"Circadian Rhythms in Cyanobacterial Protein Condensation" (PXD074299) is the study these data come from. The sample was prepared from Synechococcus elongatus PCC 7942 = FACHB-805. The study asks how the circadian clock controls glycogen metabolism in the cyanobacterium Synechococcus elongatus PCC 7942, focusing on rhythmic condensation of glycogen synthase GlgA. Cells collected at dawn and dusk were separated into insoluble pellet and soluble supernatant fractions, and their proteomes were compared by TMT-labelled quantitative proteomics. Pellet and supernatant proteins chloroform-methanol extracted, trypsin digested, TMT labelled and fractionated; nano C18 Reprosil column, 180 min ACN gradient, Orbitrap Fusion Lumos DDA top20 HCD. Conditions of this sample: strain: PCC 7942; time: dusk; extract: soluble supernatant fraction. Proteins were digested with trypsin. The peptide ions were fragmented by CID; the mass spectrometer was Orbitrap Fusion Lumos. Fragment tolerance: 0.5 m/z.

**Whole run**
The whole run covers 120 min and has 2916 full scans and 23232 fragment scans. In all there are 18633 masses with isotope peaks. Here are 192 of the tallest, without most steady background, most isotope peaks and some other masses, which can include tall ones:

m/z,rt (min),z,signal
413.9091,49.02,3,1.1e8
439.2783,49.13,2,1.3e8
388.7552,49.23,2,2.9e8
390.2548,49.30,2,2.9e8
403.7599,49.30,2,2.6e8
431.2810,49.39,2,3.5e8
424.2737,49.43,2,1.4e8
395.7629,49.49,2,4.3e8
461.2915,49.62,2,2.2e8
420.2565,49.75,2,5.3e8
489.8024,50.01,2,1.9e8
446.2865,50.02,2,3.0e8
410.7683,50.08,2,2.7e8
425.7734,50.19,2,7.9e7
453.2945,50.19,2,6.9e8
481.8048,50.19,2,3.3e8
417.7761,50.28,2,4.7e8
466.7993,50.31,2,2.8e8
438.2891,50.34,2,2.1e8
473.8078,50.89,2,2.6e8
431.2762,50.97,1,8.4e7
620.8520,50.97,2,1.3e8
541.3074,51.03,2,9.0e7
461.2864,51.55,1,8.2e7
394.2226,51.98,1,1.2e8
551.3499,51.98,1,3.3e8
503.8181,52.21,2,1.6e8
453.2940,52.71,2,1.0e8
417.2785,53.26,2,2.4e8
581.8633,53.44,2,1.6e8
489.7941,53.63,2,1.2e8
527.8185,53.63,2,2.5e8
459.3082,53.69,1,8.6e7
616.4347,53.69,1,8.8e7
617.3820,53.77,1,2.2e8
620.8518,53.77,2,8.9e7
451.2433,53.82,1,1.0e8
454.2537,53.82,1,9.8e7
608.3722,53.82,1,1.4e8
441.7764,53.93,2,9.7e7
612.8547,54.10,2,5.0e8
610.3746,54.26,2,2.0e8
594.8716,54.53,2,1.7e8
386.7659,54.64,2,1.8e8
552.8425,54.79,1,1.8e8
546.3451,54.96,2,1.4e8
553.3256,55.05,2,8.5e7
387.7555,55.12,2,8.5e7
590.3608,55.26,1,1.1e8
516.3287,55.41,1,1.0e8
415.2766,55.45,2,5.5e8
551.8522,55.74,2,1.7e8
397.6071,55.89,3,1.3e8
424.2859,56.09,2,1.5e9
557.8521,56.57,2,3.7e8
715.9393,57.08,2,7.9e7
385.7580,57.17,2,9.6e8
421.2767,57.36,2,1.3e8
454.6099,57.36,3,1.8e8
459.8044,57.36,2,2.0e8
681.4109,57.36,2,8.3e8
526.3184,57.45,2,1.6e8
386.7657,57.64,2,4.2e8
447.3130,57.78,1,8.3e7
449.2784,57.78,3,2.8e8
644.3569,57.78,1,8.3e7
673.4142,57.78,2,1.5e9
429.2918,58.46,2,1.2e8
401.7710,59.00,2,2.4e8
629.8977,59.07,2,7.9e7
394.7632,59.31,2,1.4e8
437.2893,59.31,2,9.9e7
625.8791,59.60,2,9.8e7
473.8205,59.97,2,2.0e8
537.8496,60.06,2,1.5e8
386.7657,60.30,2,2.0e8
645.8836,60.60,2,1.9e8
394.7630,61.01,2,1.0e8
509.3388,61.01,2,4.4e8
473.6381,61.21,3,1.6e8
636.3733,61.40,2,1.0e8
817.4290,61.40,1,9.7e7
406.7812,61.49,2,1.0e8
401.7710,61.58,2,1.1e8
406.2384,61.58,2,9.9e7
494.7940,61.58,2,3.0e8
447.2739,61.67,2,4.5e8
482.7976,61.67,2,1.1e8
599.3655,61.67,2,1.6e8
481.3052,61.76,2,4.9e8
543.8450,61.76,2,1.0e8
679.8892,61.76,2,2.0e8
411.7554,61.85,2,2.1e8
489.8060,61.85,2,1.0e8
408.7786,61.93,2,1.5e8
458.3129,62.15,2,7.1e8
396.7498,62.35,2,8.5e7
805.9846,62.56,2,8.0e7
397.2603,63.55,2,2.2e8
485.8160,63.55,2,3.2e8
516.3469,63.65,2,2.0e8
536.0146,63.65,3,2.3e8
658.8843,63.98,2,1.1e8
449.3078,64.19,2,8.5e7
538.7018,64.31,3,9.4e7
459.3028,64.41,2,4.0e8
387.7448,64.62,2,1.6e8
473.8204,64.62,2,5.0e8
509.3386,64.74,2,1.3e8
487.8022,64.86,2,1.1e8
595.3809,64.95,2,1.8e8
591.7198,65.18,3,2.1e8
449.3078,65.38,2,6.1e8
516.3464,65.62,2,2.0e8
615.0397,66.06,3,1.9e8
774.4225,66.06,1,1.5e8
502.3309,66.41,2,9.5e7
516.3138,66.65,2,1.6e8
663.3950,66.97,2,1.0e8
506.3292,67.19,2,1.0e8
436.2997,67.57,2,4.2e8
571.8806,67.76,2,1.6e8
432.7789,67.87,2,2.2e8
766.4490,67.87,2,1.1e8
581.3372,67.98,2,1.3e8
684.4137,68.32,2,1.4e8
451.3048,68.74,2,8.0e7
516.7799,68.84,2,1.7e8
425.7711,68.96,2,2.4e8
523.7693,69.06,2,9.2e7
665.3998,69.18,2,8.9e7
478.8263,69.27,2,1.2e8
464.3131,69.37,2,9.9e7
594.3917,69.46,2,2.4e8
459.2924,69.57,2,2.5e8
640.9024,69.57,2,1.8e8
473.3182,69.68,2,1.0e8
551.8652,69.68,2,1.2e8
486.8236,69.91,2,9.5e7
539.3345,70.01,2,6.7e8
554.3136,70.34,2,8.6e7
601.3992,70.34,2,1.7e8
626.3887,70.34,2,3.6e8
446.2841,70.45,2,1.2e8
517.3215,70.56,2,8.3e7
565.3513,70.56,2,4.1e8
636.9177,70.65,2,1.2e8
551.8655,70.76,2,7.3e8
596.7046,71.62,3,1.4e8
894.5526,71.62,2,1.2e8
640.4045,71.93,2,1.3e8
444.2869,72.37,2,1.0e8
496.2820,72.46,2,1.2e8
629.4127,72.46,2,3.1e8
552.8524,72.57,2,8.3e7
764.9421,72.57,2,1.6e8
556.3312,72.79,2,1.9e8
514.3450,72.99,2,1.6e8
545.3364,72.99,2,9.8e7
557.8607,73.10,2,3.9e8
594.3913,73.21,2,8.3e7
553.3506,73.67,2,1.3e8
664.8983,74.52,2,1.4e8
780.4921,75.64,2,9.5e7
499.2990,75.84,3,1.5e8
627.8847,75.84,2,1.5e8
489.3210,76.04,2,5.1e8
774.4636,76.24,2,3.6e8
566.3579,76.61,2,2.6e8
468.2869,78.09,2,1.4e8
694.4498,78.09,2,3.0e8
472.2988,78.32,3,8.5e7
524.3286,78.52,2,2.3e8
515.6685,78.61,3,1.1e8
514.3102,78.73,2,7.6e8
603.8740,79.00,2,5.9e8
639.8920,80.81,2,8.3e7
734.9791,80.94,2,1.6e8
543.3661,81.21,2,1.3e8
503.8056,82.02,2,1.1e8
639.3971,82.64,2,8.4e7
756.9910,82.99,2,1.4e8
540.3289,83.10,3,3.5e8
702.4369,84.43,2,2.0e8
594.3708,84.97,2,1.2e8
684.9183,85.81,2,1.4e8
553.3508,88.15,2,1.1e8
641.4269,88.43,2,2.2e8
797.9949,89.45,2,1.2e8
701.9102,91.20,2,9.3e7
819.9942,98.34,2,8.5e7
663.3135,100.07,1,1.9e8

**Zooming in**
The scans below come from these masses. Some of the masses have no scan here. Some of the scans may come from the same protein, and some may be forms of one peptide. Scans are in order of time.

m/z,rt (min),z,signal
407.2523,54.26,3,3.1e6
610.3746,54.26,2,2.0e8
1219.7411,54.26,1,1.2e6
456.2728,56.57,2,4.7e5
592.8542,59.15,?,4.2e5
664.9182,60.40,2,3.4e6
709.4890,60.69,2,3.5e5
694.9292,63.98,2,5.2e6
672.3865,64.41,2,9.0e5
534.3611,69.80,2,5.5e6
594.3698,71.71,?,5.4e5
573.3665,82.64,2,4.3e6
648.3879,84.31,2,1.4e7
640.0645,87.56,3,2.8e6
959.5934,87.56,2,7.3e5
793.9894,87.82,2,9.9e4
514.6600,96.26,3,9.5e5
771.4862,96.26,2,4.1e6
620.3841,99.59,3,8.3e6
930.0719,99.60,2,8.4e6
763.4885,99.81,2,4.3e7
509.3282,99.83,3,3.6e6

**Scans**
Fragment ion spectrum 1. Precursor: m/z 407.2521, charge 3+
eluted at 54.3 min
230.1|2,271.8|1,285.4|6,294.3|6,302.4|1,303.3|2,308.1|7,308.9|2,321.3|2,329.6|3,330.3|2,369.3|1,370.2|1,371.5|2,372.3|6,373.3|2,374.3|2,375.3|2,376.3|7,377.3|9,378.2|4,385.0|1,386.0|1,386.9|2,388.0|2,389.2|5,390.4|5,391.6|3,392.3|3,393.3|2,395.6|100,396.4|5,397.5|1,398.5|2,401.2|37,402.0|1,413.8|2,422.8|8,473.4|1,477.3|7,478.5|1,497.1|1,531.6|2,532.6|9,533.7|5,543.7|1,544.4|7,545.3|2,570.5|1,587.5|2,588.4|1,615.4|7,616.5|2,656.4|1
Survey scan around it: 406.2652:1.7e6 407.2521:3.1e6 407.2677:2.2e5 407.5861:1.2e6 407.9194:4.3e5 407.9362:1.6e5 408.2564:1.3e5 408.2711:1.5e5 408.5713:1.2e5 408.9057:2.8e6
Assignment: [+229.1629]-VGSAAQTK[+229.1629]
Confidence in the match: secure
From: ATP synthase subunit alpha (atpA, Q31RF1)
Peak labels: [(376.3, "y1+"), (477.3, "y2+"), (544.4, "b4+"), (615.4, "b5+"), (372.3, "b6++"), (422.8, "b7++"), (401.2, "p-H2O+++"), (478.5, "y2+ 13C"), (545.3, "b4+ 13C"), (616.5, "b5+ 13C")]

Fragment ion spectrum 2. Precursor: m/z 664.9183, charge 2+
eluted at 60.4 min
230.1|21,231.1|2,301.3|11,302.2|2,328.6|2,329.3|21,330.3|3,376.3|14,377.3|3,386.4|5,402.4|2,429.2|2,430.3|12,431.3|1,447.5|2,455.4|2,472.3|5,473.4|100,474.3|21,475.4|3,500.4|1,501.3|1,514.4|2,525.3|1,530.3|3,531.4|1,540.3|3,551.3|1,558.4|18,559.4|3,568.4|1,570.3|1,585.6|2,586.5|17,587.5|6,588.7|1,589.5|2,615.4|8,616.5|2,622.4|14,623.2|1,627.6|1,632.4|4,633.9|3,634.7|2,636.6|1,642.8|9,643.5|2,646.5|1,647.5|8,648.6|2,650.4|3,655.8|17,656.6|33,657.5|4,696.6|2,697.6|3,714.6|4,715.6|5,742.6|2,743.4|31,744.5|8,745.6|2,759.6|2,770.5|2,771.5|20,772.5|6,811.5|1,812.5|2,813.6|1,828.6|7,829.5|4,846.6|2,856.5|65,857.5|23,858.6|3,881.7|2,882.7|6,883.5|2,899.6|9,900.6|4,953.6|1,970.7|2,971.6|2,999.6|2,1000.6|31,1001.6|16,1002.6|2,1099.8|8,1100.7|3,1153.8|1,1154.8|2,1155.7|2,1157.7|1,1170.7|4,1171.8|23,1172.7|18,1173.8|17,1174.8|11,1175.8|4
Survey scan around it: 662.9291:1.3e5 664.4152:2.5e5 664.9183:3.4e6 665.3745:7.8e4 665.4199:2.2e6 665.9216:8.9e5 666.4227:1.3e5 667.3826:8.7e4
Assignment: [+229.1629]-VTQGQLPK[+229.1629]
Confidence in the match: secure
From: Molybdenum cofactor biosynthesis bifunctional protein (moaCB, Q56208)
Peak labels: [(376.3, "y1+"), (473.4, "y2+"), (586.5, "y3+"), (714.6, "y4+"), (771.5, "y5+"), (386.4, "y5++"), (899.6, "y6+"), (1000.6, "y7+"), (329.3, "b1+"), (430.3, "b2+"), (558.4, "b3+"), (615.4, "b4+"), (743.4, "b5+"), (856.5, "b6+"), (455.4, "y2-H2O+"), (540.3, "b3-H2O+"), (301.3, "a1+"), (828.6, "a6+"), (655.8, "p-H2O++"), (377.3, "y1+ 13C"), (431.3, "b2+ 13C"), (474.3, "y2+ 13C"), (559.4, "b3+ 13C"), (616.5, "b4+ 13C"), (744.5, "b5+ 13C"), (772.5, "y5+ 13C"), (857.5, "b6+ 13C"), (900.6, "y6+ 13C"), (1001.6, "y7+ 13C")]

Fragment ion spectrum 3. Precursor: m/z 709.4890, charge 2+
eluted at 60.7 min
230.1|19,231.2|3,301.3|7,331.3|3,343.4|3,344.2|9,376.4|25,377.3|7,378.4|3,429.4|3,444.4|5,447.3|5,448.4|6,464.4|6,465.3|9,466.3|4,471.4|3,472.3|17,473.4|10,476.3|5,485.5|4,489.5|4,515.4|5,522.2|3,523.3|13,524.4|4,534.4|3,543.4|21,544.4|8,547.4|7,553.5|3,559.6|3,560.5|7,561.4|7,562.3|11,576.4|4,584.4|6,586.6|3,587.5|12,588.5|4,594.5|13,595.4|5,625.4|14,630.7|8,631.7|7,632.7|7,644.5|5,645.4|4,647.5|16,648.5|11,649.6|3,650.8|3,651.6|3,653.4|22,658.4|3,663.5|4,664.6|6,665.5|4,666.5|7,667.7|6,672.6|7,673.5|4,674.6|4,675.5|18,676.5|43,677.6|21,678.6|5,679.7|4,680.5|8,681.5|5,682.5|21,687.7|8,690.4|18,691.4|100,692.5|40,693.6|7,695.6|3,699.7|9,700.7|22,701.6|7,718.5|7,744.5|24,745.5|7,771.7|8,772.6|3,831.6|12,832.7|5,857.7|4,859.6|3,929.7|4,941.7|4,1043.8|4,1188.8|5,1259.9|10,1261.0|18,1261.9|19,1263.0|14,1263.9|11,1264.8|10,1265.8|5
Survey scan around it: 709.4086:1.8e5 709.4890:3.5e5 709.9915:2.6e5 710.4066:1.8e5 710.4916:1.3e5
Assignment: [+229.1629]-K[+229.1629]IAGTLK[+229.1629]
Confidence in the match: probable
From: ATP synthase subunit alpha (atpA, Q31RF1)
Peak labels: [(376.4, "y1+"), (489.5, "y2+"), (647.5, "y4+"), (718.5, "y5+"), (831.6, "y6+"), (587.5, "b1+"), (771.7, "b3+"), (929.7, "b5+"), (471.4, "y2-H2O+"), (472.3, "y2-NH3+"), (682.5, "b2-H2O+"), (672.6, "a2+"), (377.3, "y1+ 13C"), (588.5, "b1+ 13C"), (772.6, "b3+ 13C"), (832.7, "y6+ 13C")]

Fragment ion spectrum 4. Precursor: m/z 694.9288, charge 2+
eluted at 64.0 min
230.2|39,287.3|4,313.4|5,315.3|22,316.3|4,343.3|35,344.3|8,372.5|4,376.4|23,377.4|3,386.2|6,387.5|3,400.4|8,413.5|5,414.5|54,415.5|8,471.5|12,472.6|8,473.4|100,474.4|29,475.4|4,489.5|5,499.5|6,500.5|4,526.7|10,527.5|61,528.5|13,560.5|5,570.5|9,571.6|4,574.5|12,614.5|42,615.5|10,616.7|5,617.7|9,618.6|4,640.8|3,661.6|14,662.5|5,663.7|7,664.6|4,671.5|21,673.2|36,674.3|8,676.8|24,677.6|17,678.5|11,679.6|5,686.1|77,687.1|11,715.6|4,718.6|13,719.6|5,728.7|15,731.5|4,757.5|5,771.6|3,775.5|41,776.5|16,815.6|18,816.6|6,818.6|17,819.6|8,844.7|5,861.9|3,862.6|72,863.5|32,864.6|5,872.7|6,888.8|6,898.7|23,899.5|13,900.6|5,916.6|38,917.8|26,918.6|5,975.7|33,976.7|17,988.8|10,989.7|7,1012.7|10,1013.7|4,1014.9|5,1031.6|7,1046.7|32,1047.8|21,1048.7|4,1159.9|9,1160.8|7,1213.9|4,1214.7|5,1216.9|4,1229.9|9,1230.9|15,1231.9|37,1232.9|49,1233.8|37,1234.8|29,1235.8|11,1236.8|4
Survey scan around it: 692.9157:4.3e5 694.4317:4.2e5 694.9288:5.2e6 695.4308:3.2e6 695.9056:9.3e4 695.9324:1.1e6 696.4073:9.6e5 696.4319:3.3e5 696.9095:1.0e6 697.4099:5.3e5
Assignment: [+229.1629]-LALSGGSTPK[+229.1629]
Confidence in the match: secure
From: 6-phosphogluconolactonase (pgl, Q31QV8)
Peak labels: [(376.4, "y1+"), (473.4, "y2+"), (574.5, "y3+"), (661.6, "y4+"), (718.6, "y5+"), (775.5, "y6+"), (862.6, "y7+"), (975.7, "y8+"), (1046.7, "y9+"), (343.3, "b1+"), (414.5, "b2+"), (527.5, "b3+"), (614.5, "b4+"), (671.5, "b5+"), (728.7, "b6+"), (815.6, "b7+"), (916.6, "b8+"), (1013.7, "b9+"), (757.5, "y6-H2O+"), (844.7, "y7-H2O+"), (898.7, "b8-H2O+"), (315.3, "a1+"), (499.5, "a3+"), (686.1, "p-H2O++"), (377.4, "y1+ 13C"), (415.5, "b2+ 13C"), (474.4, "y2+ 13C"), (528.5, "b3+ 13C"), (615.5, "b4+ 13C"), (662.5, "y4+ 13C"), (719.6, "y5+ 13C"), (776.5, "y6+ 13C"), (816.6, "b7+ 13C"), (863.5, "y7+ 13C"), (899.5, "b8-H2O+ 13C"), (917.8, "b8+ 13C"), (976.7, "y8+ 13C"), (1047.8, "y9+ 13C")]

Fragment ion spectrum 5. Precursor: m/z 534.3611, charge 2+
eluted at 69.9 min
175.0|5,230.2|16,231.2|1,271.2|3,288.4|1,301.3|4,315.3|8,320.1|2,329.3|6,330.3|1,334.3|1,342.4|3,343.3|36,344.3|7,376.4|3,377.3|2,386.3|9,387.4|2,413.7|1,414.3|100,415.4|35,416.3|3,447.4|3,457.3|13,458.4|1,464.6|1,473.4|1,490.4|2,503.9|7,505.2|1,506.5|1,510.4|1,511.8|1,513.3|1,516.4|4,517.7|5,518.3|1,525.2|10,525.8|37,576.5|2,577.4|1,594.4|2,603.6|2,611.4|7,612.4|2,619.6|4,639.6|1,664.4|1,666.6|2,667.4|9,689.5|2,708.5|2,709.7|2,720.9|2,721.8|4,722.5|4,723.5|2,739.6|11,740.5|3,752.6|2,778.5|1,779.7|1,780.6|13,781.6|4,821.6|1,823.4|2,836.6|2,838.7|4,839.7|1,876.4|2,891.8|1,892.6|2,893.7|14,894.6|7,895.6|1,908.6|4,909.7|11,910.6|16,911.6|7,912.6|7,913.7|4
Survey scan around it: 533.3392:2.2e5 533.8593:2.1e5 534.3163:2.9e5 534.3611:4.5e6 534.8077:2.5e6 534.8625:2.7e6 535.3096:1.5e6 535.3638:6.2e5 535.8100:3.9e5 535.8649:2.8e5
Assignment: [+229.1629]-VQPLILR
Confidence in the match: favoured
From: DEAD/DEAH box helicase-like (Synpcc7942_0874, Q31PW5), if the peptide is right
Peak labels: [(175.0, "y1+"), (611.4, "y5+"), (739.6, "y6+"), (329.3, "b1+"), (457.3, "b2+"), (667.4, "b4+"), (780.6, "b5+"), (893.7, "b6+"), (271.2, "y2-NH3+"), (594.4, "y5-NH3+"), (722.5, "y6-NH3+"), (301.3, "a1+"), (525.8, "p-H2O++"), (458.4, "b2+ 13C"), (612.4, "y5+ 13C"), (723.5, "y6-NH3+ 13C"), (740.5, "y6+ 13C"), (781.6, "b5+ 13C"), (894.6, "b6+ 13C")]

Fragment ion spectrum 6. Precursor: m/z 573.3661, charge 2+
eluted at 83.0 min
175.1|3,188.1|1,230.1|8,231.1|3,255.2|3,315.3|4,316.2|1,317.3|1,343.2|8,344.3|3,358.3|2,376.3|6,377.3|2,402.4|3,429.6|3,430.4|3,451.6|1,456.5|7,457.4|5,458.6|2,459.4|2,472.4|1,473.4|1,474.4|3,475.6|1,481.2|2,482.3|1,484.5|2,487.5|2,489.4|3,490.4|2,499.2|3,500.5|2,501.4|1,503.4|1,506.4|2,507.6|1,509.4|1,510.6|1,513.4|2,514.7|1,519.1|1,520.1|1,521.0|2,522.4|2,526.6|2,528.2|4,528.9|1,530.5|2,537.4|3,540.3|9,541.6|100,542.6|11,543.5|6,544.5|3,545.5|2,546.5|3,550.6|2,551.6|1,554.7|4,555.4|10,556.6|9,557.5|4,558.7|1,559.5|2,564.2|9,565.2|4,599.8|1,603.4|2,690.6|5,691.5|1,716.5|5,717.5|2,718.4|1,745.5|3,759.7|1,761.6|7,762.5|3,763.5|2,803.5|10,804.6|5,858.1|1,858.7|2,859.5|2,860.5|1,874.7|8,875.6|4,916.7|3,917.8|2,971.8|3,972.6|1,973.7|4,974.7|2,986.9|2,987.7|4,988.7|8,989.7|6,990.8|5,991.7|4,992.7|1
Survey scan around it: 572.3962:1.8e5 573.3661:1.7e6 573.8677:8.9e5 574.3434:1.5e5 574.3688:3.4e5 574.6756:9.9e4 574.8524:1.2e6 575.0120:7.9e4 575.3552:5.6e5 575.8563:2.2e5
Assignment: [+229.1629]-ILFSAIPR
Confidence in the match: probable
From: SbsA Ig-like domain-containing protein (Synpcc7942_1947, Q31LU2)
Peak labels: [(803.5, "y7+"), (761.6, "b5+"), (874.7, "b6+"), (971.8, "b7+"), (315.3, "a1+"), (564.2, "p-H2O++"), (762.5, "b5+ 13C"), (804.6, "y7+ 13C"), (875.6, "b6+ 13C"), (972.6, "b7+ 13C")]

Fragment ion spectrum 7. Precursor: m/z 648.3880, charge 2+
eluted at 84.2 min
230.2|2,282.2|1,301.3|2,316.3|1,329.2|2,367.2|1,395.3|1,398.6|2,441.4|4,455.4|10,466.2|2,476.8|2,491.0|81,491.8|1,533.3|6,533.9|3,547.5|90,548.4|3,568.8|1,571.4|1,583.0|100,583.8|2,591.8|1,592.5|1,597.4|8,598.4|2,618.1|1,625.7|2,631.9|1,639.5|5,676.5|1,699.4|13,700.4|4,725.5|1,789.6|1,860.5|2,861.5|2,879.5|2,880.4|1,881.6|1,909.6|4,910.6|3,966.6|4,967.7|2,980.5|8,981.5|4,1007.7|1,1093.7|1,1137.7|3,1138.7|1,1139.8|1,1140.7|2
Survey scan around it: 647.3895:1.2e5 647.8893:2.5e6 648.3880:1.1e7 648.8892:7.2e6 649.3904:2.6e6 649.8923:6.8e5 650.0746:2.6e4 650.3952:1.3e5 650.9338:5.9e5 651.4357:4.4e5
Assignment: [+229.1629]-HGFQPLALAI
Confidence in the match: probable
From: Long-chain acyl-[acyl-carrier-protein] reductase (Synpcc7942_1594, Q54765)
Peak labels: [(597.4, "y6+"), (699.4, "b4+"), (909.6, "b6+"), (455.4, "b6++"), (980.5, "b7+"), (491.0, "b7++"), (547.5, "b8++"), (583.0, "b9++"), (639.5, "p-H2O++"), (598.4, "y6+ 13C"), (700.4, "b4+ 13C"), (910.6, "b6+ 13C"), (981.5, "b7+ 13C")]

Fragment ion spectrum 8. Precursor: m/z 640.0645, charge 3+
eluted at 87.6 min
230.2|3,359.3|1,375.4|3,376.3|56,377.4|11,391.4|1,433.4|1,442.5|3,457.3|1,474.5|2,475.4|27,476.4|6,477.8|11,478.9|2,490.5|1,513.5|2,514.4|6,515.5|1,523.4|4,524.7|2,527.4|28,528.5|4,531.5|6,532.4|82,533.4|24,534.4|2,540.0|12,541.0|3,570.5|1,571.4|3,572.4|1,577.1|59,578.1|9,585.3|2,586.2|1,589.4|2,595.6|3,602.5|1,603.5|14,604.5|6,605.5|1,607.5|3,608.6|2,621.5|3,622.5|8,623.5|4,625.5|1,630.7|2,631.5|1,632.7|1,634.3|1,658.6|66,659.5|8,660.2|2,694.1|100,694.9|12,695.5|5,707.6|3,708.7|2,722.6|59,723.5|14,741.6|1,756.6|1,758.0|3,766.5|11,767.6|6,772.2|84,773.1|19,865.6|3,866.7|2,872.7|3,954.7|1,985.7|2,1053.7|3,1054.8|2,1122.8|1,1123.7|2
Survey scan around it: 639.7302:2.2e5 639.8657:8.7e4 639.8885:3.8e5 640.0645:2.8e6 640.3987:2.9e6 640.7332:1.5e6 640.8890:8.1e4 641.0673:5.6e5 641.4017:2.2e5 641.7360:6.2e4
Assignment: [+229.1629]-ILAEQVAVVYAGVK[+229.1629]
Confidence in the match: secure
From: ATP synthase subunit alpha (atpA, Q31RF1)
Peak labels: [(376.3, "y1+"), (475.4, "y2+"), (532.4, "y3+"), (603.5, "y4+"), (766.5, "y5+"), (954.7, "b7+"), (477.8, "b7++"), (1053.7, "b8+"), (577.1, "b9++"), (658.6, "b10++"), (694.1, "b11++"), (722.6, "b12++"), (772.2, "b13++"), (514.4, "y3-H2O+"), (527.4, "b3+ or b8++"), (377.4, "y1+ 13C"), (476.4, "y2+ 13C"), (515.5, "y3-H2O+ 13C"), (533.4, "y3+ 13C"), (604.5, "y4+ 13C"), (767.6, "y5+ 13C"), (1054.8, "b8+ 13C")]

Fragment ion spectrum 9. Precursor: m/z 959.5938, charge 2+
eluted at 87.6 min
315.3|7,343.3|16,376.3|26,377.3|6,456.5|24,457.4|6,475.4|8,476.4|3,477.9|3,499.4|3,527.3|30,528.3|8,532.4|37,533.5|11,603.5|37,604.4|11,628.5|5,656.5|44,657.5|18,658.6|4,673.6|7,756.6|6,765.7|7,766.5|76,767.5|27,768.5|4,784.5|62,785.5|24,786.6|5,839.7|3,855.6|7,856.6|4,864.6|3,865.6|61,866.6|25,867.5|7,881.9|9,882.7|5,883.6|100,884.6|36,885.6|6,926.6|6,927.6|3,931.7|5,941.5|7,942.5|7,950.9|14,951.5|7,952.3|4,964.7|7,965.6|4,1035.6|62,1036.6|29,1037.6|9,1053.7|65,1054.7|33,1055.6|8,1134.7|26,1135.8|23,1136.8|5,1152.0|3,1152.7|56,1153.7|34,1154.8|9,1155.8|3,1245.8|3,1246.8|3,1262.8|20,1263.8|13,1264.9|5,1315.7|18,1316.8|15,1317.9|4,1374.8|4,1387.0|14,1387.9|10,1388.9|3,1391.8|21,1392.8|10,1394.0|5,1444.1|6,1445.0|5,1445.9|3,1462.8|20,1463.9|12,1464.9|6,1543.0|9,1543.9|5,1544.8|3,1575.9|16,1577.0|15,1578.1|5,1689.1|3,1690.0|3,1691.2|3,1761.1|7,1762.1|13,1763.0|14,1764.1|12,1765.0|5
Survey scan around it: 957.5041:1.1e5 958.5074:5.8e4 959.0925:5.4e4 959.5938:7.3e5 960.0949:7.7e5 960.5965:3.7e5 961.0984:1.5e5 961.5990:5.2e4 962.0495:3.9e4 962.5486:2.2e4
The same neutral mass as scan 8, at another charge and at about the same time. Recurring here: that scan's b8+, y1+, y2+, y3+, y4+ and y5+.
Assignment: [+229.1629]-ILAEQVAVVYAGVK[+229.1629]
Confidence in the match: secure
From: ATP synthase subunit alpha (atpA, Q31RF1)
Peak labels: [(376.3, "y1+"), (475.4, "y2+"), (532.4, "y3+"), (603.5, "y4+"), (766.5, "y5+"), (865.6, "y6+"), (964.7, "y7+"), (1035.6, "y8+"), (1134.7, "y9+"), (1262.8, "y10+"), (1391.8, "y11+"), (1462.8, "y12+"), (1575.9, "y13+"), (343.3, "b1+"), (456.5, "b2+"), (527.3, "b3+"), (656.5, "b4+"), (784.5, "b5+"), (883.6, "b6+"), (1053.7, "b8+"), (1152.7, "b9+"), (1315.7, "b10+"), (1543.0, "b13+"), (1245.8, "y10-NH3+"), (1374.8, "y11-NH3+"), (315.3, "a1+"), (499.4, "a3+"), (628.5, "a4+"), (756.6, "a5+"), (855.6, "a6+"), (926.6, "a7+"), (950.9, "p-H2O++"), (377.3, "y1+ 13C"), (476.4, "y2+ 13C"), (528.3, "b3+ 13C"), (533.5, "y3+ 13C"), (604.4, "y4+ 13C"), (657.5, "b4+ 13C"), (785.5, "b5+ 13C"), (884.6, "b6+ 13C"), (965.6, "y7+ 13C"), (1054.7, "b8+ 13C"), (1153.7, "b9+ 13C"), (1263.8, "y10+ 13C"), (1316.8, "b10+ 13C"), (1392.8, "y11+ 13C"), (1463.9, "y12+ 13C"), (1543.9, "b13+ 13C"), (1577.0, "y13+ 13C")]

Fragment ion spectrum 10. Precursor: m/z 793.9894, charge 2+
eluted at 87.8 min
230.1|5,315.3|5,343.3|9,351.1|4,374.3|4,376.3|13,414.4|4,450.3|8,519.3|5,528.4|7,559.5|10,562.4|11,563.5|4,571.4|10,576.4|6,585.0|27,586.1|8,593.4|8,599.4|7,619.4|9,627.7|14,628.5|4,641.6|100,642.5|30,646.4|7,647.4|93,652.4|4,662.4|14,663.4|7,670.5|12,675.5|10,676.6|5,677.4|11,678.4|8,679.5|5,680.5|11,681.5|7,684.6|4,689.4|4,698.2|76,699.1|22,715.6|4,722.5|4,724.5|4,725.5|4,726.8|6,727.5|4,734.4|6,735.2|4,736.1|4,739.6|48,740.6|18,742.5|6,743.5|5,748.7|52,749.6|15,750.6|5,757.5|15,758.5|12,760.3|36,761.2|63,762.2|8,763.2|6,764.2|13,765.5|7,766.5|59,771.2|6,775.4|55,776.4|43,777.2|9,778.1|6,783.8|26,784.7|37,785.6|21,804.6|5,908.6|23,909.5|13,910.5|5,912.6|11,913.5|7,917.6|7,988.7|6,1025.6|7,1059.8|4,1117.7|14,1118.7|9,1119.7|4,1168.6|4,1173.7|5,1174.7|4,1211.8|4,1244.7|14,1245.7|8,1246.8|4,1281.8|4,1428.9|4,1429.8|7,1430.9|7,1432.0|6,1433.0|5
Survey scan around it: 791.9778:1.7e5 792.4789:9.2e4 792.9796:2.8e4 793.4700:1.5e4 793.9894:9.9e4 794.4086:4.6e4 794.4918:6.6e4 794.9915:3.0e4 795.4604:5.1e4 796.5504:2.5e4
Assignment: [+229.1629]-IANAALELWK[+229.1629]
Confidence in the match: secure
From: SbsA Ig-like domain-containing protein (Synpcc7942_1947, Q31LU2)
Peak labels: [(376.3, "y1+"), (562.4, "y2+"), (675.5, "y3+"), (804.6, "y4+"), (917.6, "y5+"), (988.7, "y6+"), (1059.8, "y7+"), (1173.7, "y8+"), (1244.7, "y9+"), (343.3, "b1+"), (414.4, "b2+"), (528.4, "b3+"), (599.4, "b4+"), (670.5, "b5+"), (912.6, "b7+"), (1025.6, "b8+"), (1211.8, "b9+"), (652.4, "b5-H2O+"), (765.5, "b6-H2O+"), (766.5, "b6-NH3+"), (315.3, "a1+"), (571.4, "a4+"), (784.7, "p-H2O++"), (563.5, "y2+ 13C"), (676.6, "y3+ 13C"), (913.5, "b7+ 13C"), (1174.7, "y8+ 13C"), (1245.7, "y9+ 13C")]

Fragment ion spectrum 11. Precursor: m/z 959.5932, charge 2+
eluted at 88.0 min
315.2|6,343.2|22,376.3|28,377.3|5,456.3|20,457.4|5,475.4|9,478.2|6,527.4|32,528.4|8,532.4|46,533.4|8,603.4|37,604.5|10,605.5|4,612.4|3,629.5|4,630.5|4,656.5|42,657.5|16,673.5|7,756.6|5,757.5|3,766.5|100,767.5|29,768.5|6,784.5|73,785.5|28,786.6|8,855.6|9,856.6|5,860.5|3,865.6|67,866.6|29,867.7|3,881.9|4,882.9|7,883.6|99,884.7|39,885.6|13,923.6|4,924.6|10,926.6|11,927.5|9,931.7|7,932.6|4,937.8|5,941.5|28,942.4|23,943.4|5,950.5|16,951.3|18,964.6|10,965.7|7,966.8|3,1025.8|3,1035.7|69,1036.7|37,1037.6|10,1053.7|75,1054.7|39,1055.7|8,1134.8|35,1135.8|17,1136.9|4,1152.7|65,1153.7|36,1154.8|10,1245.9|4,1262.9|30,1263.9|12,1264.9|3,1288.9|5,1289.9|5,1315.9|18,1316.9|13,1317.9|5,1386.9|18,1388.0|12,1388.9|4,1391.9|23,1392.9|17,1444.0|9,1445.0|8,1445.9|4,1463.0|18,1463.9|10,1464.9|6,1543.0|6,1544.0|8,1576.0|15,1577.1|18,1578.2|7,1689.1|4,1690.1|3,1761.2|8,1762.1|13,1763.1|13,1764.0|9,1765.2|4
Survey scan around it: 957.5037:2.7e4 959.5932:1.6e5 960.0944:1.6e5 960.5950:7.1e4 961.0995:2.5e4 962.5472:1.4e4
The same neutral mass as scan 8, in a different charge state and at about the same time. Recurring here: that scan's b8+, y1+, y2+, y3+, y4+ and y5+.
Assignment: [+229.1629]-ILAEQVAVVYAGVK[+229.1629]
Confidence in the match: secure
From: ATP synthase subunit alpha (atpA, Q31RF1)
Peak labels: [(376.3, "y1+"), (475.4, "y2+"), (532.4, "y3+"), (603.4, "y4+"), (766.5, "y5+"), (865.6, "y6+"), (964.6, "y7+"), (1035.7, "y8+"), (1134.8, "y9+"), (1262.9, "y10+"), (1391.9, "y11+"), (1463.0, "y12+"), (1576.0, "y13+"), (343.2, "b1+"), (456.3, "b2+"), (527.4, "b3+"), (656.5, "b4+"), (784.5, "b5+"), (883.6, "b6+"), (1053.7, "b8+"), (1152.7, "b9+"), (1315.9, "b10+"), (1386.9, "b11+"), (1444.0, "b12+"), (1543.0, "b13+"), (1245.9, "y10-NH3+"), (315.2, "a1+"), (756.6, "a5+"), (855.6, "a6+"), (926.6, "a7+"), (950.5, "p-H2O++"), (377.3, "y1+ 13C"), (528.4, "b3+ 13C"), (533.4, "y3+ 13C"), (604.5, "y4+ 13C"), (657.5, "b4+ 13C"), (785.5, "b5+ 13C"), (884.7, "b6+ 13C"), (965.7, "y7+ 13C"), (1036.7, "y8+ 13C"), (1054.7, "b8+ 13C"), (1135.8, "y9+ 13C"), (1153.7, "b9+ 13C"), (1263.9, "y10+ 13C"), (1316.9, "b10+ 13C"), (1388.0, "b11+ 13C"), (1392.9, "y11+ 13C"), (1445.0, "b12+ 13C"), (1463.9, "y12+ 13C"), (1577.1, "y13+ 13C")]

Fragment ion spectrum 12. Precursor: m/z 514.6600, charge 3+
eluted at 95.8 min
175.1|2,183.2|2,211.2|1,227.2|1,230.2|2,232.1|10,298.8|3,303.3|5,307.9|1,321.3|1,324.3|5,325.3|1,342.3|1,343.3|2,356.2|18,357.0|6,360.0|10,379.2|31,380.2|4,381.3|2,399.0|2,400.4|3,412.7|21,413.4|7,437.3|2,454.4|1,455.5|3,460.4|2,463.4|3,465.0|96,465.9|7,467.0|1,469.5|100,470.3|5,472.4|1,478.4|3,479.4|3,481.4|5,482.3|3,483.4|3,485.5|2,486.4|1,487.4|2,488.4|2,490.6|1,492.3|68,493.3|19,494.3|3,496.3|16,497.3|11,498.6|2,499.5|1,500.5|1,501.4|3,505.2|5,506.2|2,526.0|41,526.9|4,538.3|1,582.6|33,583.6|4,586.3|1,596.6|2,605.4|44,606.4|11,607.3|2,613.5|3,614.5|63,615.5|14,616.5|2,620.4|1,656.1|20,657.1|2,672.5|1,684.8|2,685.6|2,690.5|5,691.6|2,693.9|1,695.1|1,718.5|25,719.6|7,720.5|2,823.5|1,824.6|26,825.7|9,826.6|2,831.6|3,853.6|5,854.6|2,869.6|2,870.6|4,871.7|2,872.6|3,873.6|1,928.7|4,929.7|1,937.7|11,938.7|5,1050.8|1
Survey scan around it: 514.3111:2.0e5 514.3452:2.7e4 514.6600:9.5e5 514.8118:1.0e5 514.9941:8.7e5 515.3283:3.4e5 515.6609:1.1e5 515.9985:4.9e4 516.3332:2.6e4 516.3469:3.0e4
Assignment: [+229.1629]-GLTIPILLLM[+15.9949]GR
Confidence in the match: secure
From: Response regulator NblR (nblR, O68523)
Peak labels: [(175.1, "y1+"), (232.1, "y2+"), (379.2, "y3+"), (492.3, "y4+"), (605.4, "y5+"), (303.3, "y5++"), (718.5, "y6+"), (360.0, "y6++"), (831.6, "y7+"), (928.7, "y8+"), (465.0, "y8++"), (400.4, "b2+"), (501.4, "b3+"), (614.5, "b4+"), (356.2, "b5++"), (824.6, "b6+"), (412.7, "b6++"), (937.7, "b7+"), (469.5, "b7++"), (526.0, "b8++"), (582.6, "b9++"), (656.1, "b10++"), (483.4, "b3-H2O+"), (380.2, "y3+ 13C"), (493.3, "y4+ 13C"), (606.4, "y5+ 13C"), (615.5, "b4+ 13C"), (719.6, "y6+ 13C"), (825.7, "b6+ 13C"), (929.7, "y8+ 13C"), (938.7, "b7+ 13C")]

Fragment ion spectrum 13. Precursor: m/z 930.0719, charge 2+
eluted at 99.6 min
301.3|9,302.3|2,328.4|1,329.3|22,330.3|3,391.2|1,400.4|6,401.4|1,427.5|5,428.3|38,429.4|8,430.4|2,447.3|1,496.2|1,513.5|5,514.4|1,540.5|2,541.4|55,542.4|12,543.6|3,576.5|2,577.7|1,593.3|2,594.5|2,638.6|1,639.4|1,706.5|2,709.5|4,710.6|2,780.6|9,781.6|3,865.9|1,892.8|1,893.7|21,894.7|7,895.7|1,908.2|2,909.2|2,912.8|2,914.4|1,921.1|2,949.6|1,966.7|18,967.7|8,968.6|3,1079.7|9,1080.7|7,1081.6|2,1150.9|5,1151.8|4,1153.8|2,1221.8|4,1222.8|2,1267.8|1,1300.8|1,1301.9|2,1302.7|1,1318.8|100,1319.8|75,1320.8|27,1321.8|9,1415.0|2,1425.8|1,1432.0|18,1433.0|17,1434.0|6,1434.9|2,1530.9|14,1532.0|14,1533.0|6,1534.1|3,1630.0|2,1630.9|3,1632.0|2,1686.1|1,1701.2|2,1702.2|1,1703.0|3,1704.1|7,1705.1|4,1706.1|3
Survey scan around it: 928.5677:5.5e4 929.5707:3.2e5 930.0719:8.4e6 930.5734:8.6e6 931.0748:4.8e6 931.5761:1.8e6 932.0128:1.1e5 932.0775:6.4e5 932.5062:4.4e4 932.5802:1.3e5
Assignment: [+229.1629]-VVLPAALPYIFTGLR
Confidence in the match: secure
From: Bicarbonate transport system permease protein CmpB (cmpB, Q55106)
Peak labels: [(593.3, "y5+"), (706.5, "y6+"), (966.7, "y8+"), (1079.7, "y9+"), (540.5, "y9++"), (1150.9, "y10+"), (1221.8, "y11+"), (1318.8, "y12+"), (1432.0, "y13+"), (1530.9, "y14+"), (329.3, "b1+"), (428.3, "b2+"), (541.4, "b3+"), (709.5, "b5+"), (780.6, "b6+"), (893.7, "b7+"), (1153.8, "b9+"), (1301.9, "y12-NH3+"), (301.3, "a1+"), (400.4, "a2+"), (513.5, "a3+"), (542.4, "b3+ 13C"), (710.6, "b5+ 13C"), (781.6, "b6+ 13C"), (894.7, "b7+ 13C"), (967.7, "y8+ 13C"), (1080.7, "y9+ 13C"), (1151.8, "y10+ 13C"), (1222.8, "y11+ 13C"), (1302.7, "y12-NH3+ 13C"), (1319.8, "y12+ 13C"), (1433.0, "y13+ 13C"), (1532.0, "y14+ 13C")]

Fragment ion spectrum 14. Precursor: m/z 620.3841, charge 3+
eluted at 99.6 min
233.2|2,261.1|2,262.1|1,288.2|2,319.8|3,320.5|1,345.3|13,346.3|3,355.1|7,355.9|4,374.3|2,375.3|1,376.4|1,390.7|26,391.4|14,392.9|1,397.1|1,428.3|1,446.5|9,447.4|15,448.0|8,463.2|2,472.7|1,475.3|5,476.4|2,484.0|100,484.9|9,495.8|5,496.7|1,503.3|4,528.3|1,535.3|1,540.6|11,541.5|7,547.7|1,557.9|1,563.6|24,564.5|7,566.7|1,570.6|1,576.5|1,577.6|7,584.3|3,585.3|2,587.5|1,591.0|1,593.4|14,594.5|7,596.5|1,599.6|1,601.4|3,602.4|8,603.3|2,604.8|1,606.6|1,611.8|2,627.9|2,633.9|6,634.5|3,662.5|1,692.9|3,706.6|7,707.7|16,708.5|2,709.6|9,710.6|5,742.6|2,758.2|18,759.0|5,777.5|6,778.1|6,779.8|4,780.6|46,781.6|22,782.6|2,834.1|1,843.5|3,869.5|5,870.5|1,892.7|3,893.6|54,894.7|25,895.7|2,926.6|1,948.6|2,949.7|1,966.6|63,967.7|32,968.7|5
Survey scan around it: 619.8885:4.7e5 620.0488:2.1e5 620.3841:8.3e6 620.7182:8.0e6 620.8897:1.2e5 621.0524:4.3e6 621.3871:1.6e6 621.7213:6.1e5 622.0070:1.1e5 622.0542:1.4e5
The same neutral mass as scan 13, in a different charge state and at about the same time. Shared peaks include that scan's b5+, b6+, b7+, y5+, y8+ and y9++.
Assignment: [+229.1629]-VVLPAALPYIFTGLR
Confidence in the match: secure
From: Bicarbonate transport system permease protein CmpB (cmpB, Q55106)
Peak labels: [(288.2, "y2+"), (345.3, "y3+"), (446.5, "y4+"), (593.4, "y5+"), (869.5, "y7+"), (966.6, "y8+"), (484.0, "y8++"), (540.6, "y9++"), (709.6, "b5+"), (780.6, "b6+"), (893.6, "b7+"), (447.4, "b7++"), (577.6, "b9++"), (758.2, "b12++"), (602.4, "y11-H2O++"), (777.5, "b13-H2O++"), (707.7, "b11++ or y13-H2O++"), (594.5, "y5+ 13C"), (710.6, "b5+ 13C"), (781.6, "b6+ 13C"), (870.5, "y7+ 13C"), (894.7, "b7+ 13C"), (967.7, "y8+ 13C")]

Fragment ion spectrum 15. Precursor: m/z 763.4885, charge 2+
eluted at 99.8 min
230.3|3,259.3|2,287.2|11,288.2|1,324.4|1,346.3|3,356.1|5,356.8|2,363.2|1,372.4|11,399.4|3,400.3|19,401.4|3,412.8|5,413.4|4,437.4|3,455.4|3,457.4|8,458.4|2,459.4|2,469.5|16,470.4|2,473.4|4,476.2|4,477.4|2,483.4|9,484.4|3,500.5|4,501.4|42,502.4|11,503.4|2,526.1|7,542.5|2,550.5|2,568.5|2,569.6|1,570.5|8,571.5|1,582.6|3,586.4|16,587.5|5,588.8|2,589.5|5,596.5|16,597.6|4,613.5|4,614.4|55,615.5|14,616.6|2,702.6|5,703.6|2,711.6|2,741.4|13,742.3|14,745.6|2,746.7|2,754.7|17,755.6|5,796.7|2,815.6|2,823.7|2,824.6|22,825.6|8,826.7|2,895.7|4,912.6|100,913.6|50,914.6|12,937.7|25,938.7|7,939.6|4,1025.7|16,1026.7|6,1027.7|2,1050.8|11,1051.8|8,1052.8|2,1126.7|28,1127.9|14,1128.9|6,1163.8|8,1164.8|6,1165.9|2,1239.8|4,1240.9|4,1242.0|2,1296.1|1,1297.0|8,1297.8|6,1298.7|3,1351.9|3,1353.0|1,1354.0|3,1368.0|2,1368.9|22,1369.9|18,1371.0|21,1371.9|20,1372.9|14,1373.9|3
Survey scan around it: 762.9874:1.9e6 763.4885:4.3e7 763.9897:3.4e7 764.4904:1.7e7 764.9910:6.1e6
Compared with scan 12, this peptide measures about 16.00 Da lighter. Shared peaks include that scan's b2+, b3+, b4+, b6+ and b7+. Shifted by that mass: scan 12's y3+ to 363.2, y4+ to 476.2, y5+ to 589.5, y6+ to 702.6, y8+ to 912.6.
Assignment: [+229.1629]-GLTIPILLLMGR
Confidence in the match: secure
From: Response regulator NblR (nblR, O68523)
Peak labels: [(363.2, "y3+"), (476.2, "y4+"), (589.5, "y5+"), (702.6, "y6+"), (912.6, "y8+"), (1025.7, "y9+"), (1126.7, "y10+"), (1239.8, "y11+"), (287.2, "b1+"), (400.3, "b2+"), (501.4, "b3+"), (614.4, "b4+"), (711.6, "b5+"), (824.6, "b6+"), (937.7, "b7+"), (1050.8, "b8+"), (1163.8, "b9+"), (1351.9, "b11+"), (346.3, "y3-NH3+"), (459.4, "y4-NH3+"), (895.7, "y8-NH3+"), (483.4, "b3-H2O+"), (596.5, "b4-H2O+"), (259.3, "a1+"), (372.4, "a2+"), (473.4, "a3+"), (586.4, "a4+"), (754.7, "p-H2O++"), (401.4, "b2+ 13C"), (477.4, "y4+ 13C"), (502.4, "b3+ 13C"), (597.6, "b4-H2O+ 13C"), (615.5, "b4+ 13C"), (703.6, "y6+ 13C"), (825.6, "b6+ 13C"), (913.6, "y8+ 13C"), (938.7, "b7+ 13C"), (1026.7, "y9+ 13C"), (1051.8, "b8+ 13C"), (1127.9, "y10+ 13C"), (1164.8, "b9+ 13C"), (1240.9, "y11+ 13C"), (1353.0, "b11+ 13C")]

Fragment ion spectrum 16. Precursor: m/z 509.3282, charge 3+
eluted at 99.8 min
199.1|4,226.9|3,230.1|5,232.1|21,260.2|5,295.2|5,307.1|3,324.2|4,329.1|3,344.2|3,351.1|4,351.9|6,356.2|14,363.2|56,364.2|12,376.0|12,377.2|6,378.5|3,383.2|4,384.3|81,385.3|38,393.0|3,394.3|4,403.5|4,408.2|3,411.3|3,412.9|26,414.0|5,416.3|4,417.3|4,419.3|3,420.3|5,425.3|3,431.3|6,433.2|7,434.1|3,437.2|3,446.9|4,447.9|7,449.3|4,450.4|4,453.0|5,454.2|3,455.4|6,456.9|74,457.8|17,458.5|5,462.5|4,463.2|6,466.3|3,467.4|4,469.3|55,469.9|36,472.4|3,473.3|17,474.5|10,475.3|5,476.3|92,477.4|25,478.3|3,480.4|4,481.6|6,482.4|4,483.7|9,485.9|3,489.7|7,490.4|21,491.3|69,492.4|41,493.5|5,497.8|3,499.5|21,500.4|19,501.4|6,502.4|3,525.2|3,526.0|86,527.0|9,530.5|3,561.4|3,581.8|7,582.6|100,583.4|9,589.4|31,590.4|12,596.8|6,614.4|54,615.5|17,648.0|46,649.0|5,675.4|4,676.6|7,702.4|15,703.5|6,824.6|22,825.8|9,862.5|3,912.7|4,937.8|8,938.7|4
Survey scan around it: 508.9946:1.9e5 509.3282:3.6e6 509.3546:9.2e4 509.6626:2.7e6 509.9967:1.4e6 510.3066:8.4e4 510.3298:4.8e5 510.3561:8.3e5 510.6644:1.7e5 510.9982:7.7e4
The same neutral mass as scan 15, in a different charge state and at about the same time. Recurring here: that scan's b4+, b6+, y3+, y4+, y5+, y6+ and y8+.
Assignment: [+229.1629]-GLTIPILLLMGR
Confidence in the match: secure
From: Response regulator NblR (nblR, O68523)
Peak labels: [(232.1, "y2+"), (363.2, "y3+"), (476.3, "y4+"), (589.4, "y5+"), (702.4, "y6+"), (408.2, "y7++"), (912.7, "y8+"), (456.9, "y8++"), (614.4, "b4+"), (824.6, "b6+"), (412.9, "b6++"), (469.3, "b7++"), (526.0, "b8++"), (582.6, "b9++"), (648.0, "b10++"), (473.3, "a3+"), (364.2, "y3+ 13C"), (477.4, "y4+ 13C"), (590.4, "y5+ 13C"), (615.5, "b4+ 13C"), (703.5, "y6+ 13C"), (825.8, "b6+ 13C")]

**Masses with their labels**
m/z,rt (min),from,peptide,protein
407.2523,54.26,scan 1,[+229.1629]-VGSAAQTK[+229.1629],atpA
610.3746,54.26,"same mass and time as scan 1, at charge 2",[+229.1629]-VGSAAQTK[+229.1629],atpA
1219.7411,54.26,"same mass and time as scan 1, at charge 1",[+229.1629]-VGSAAQTK[+229.1629],atpA
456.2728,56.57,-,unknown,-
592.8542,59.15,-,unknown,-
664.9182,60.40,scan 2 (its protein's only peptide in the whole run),[+229.1629]-VTQGQLPK[+229.1629],moaCB (rests on one peptide)
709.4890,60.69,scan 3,[+229.1629]-K[+229.1629]IAGTLK[+229.1629],atpA
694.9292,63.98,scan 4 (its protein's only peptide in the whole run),[+229.1629]-LALSGGSTPK[+229.1629],pgl (rests on one peptide)
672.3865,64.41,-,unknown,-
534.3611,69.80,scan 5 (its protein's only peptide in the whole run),[+229.1629]-VQPLILR (uncertain),"DEAD/DEAH box helicase-like (Q31PW5), if the peptide is right (rests on one peptide)"
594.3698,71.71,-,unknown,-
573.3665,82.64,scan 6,[+229.1629]-ILFSAIPR,SbsA Ig-like domain-containing protein (Q31LU2)
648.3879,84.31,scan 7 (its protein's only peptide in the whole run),[+229.1629]-HGFQPLALAI,Synpcc7942_1594 (rests on one peptide)
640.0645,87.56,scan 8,[+229.1629]-ILAEQVAVVYAGVK[+229.1629],atpA
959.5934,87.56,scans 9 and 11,[+229.1629]-ILAEQVAVVYAGVK[+229.1629],atpA
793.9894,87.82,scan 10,[+229.1629]-IANAALELWK[+229.1629],SbsA Ig-like domain-containing protein (Q31LU2)
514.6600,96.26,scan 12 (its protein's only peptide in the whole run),[+229.1629]-GLTIPILLLM[+15.9949]GR,nblR (rests on one peptide)
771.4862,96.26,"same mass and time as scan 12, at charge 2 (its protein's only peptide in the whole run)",[+229.1629]-GLTIPILLLM[+15.9949]GR,nblR (rests on one peptide)
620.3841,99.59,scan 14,[+229.1629]-VVLPAALPYIFTGLR,cmpB
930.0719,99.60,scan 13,[+229.1629]-VVLPAALPYIFTGLR,cmpB
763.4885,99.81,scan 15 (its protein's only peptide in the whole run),[+229.1629]-GLTIPILLLMGR,nblR (rests on one peptide)
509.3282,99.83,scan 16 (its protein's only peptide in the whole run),[+229.1629]-GLTIPILLLMGR,nblR (rests on one peptide)

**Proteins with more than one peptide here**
- Scans 1, 3, 8, 9 and 11: 3 peptides of ATP synthase subunit alpha (atpA, Q31RF1). These scans cover residues 367-374, 378-384 and 430-443 of its 505 residues.
- Scans 6 and 10: 2 peptides of SbsA Ig-like domain-containing protein (Synpcc7942_1947, Q31LU2). These scans cover residues 177-184 and 253-262 of its 483 residues.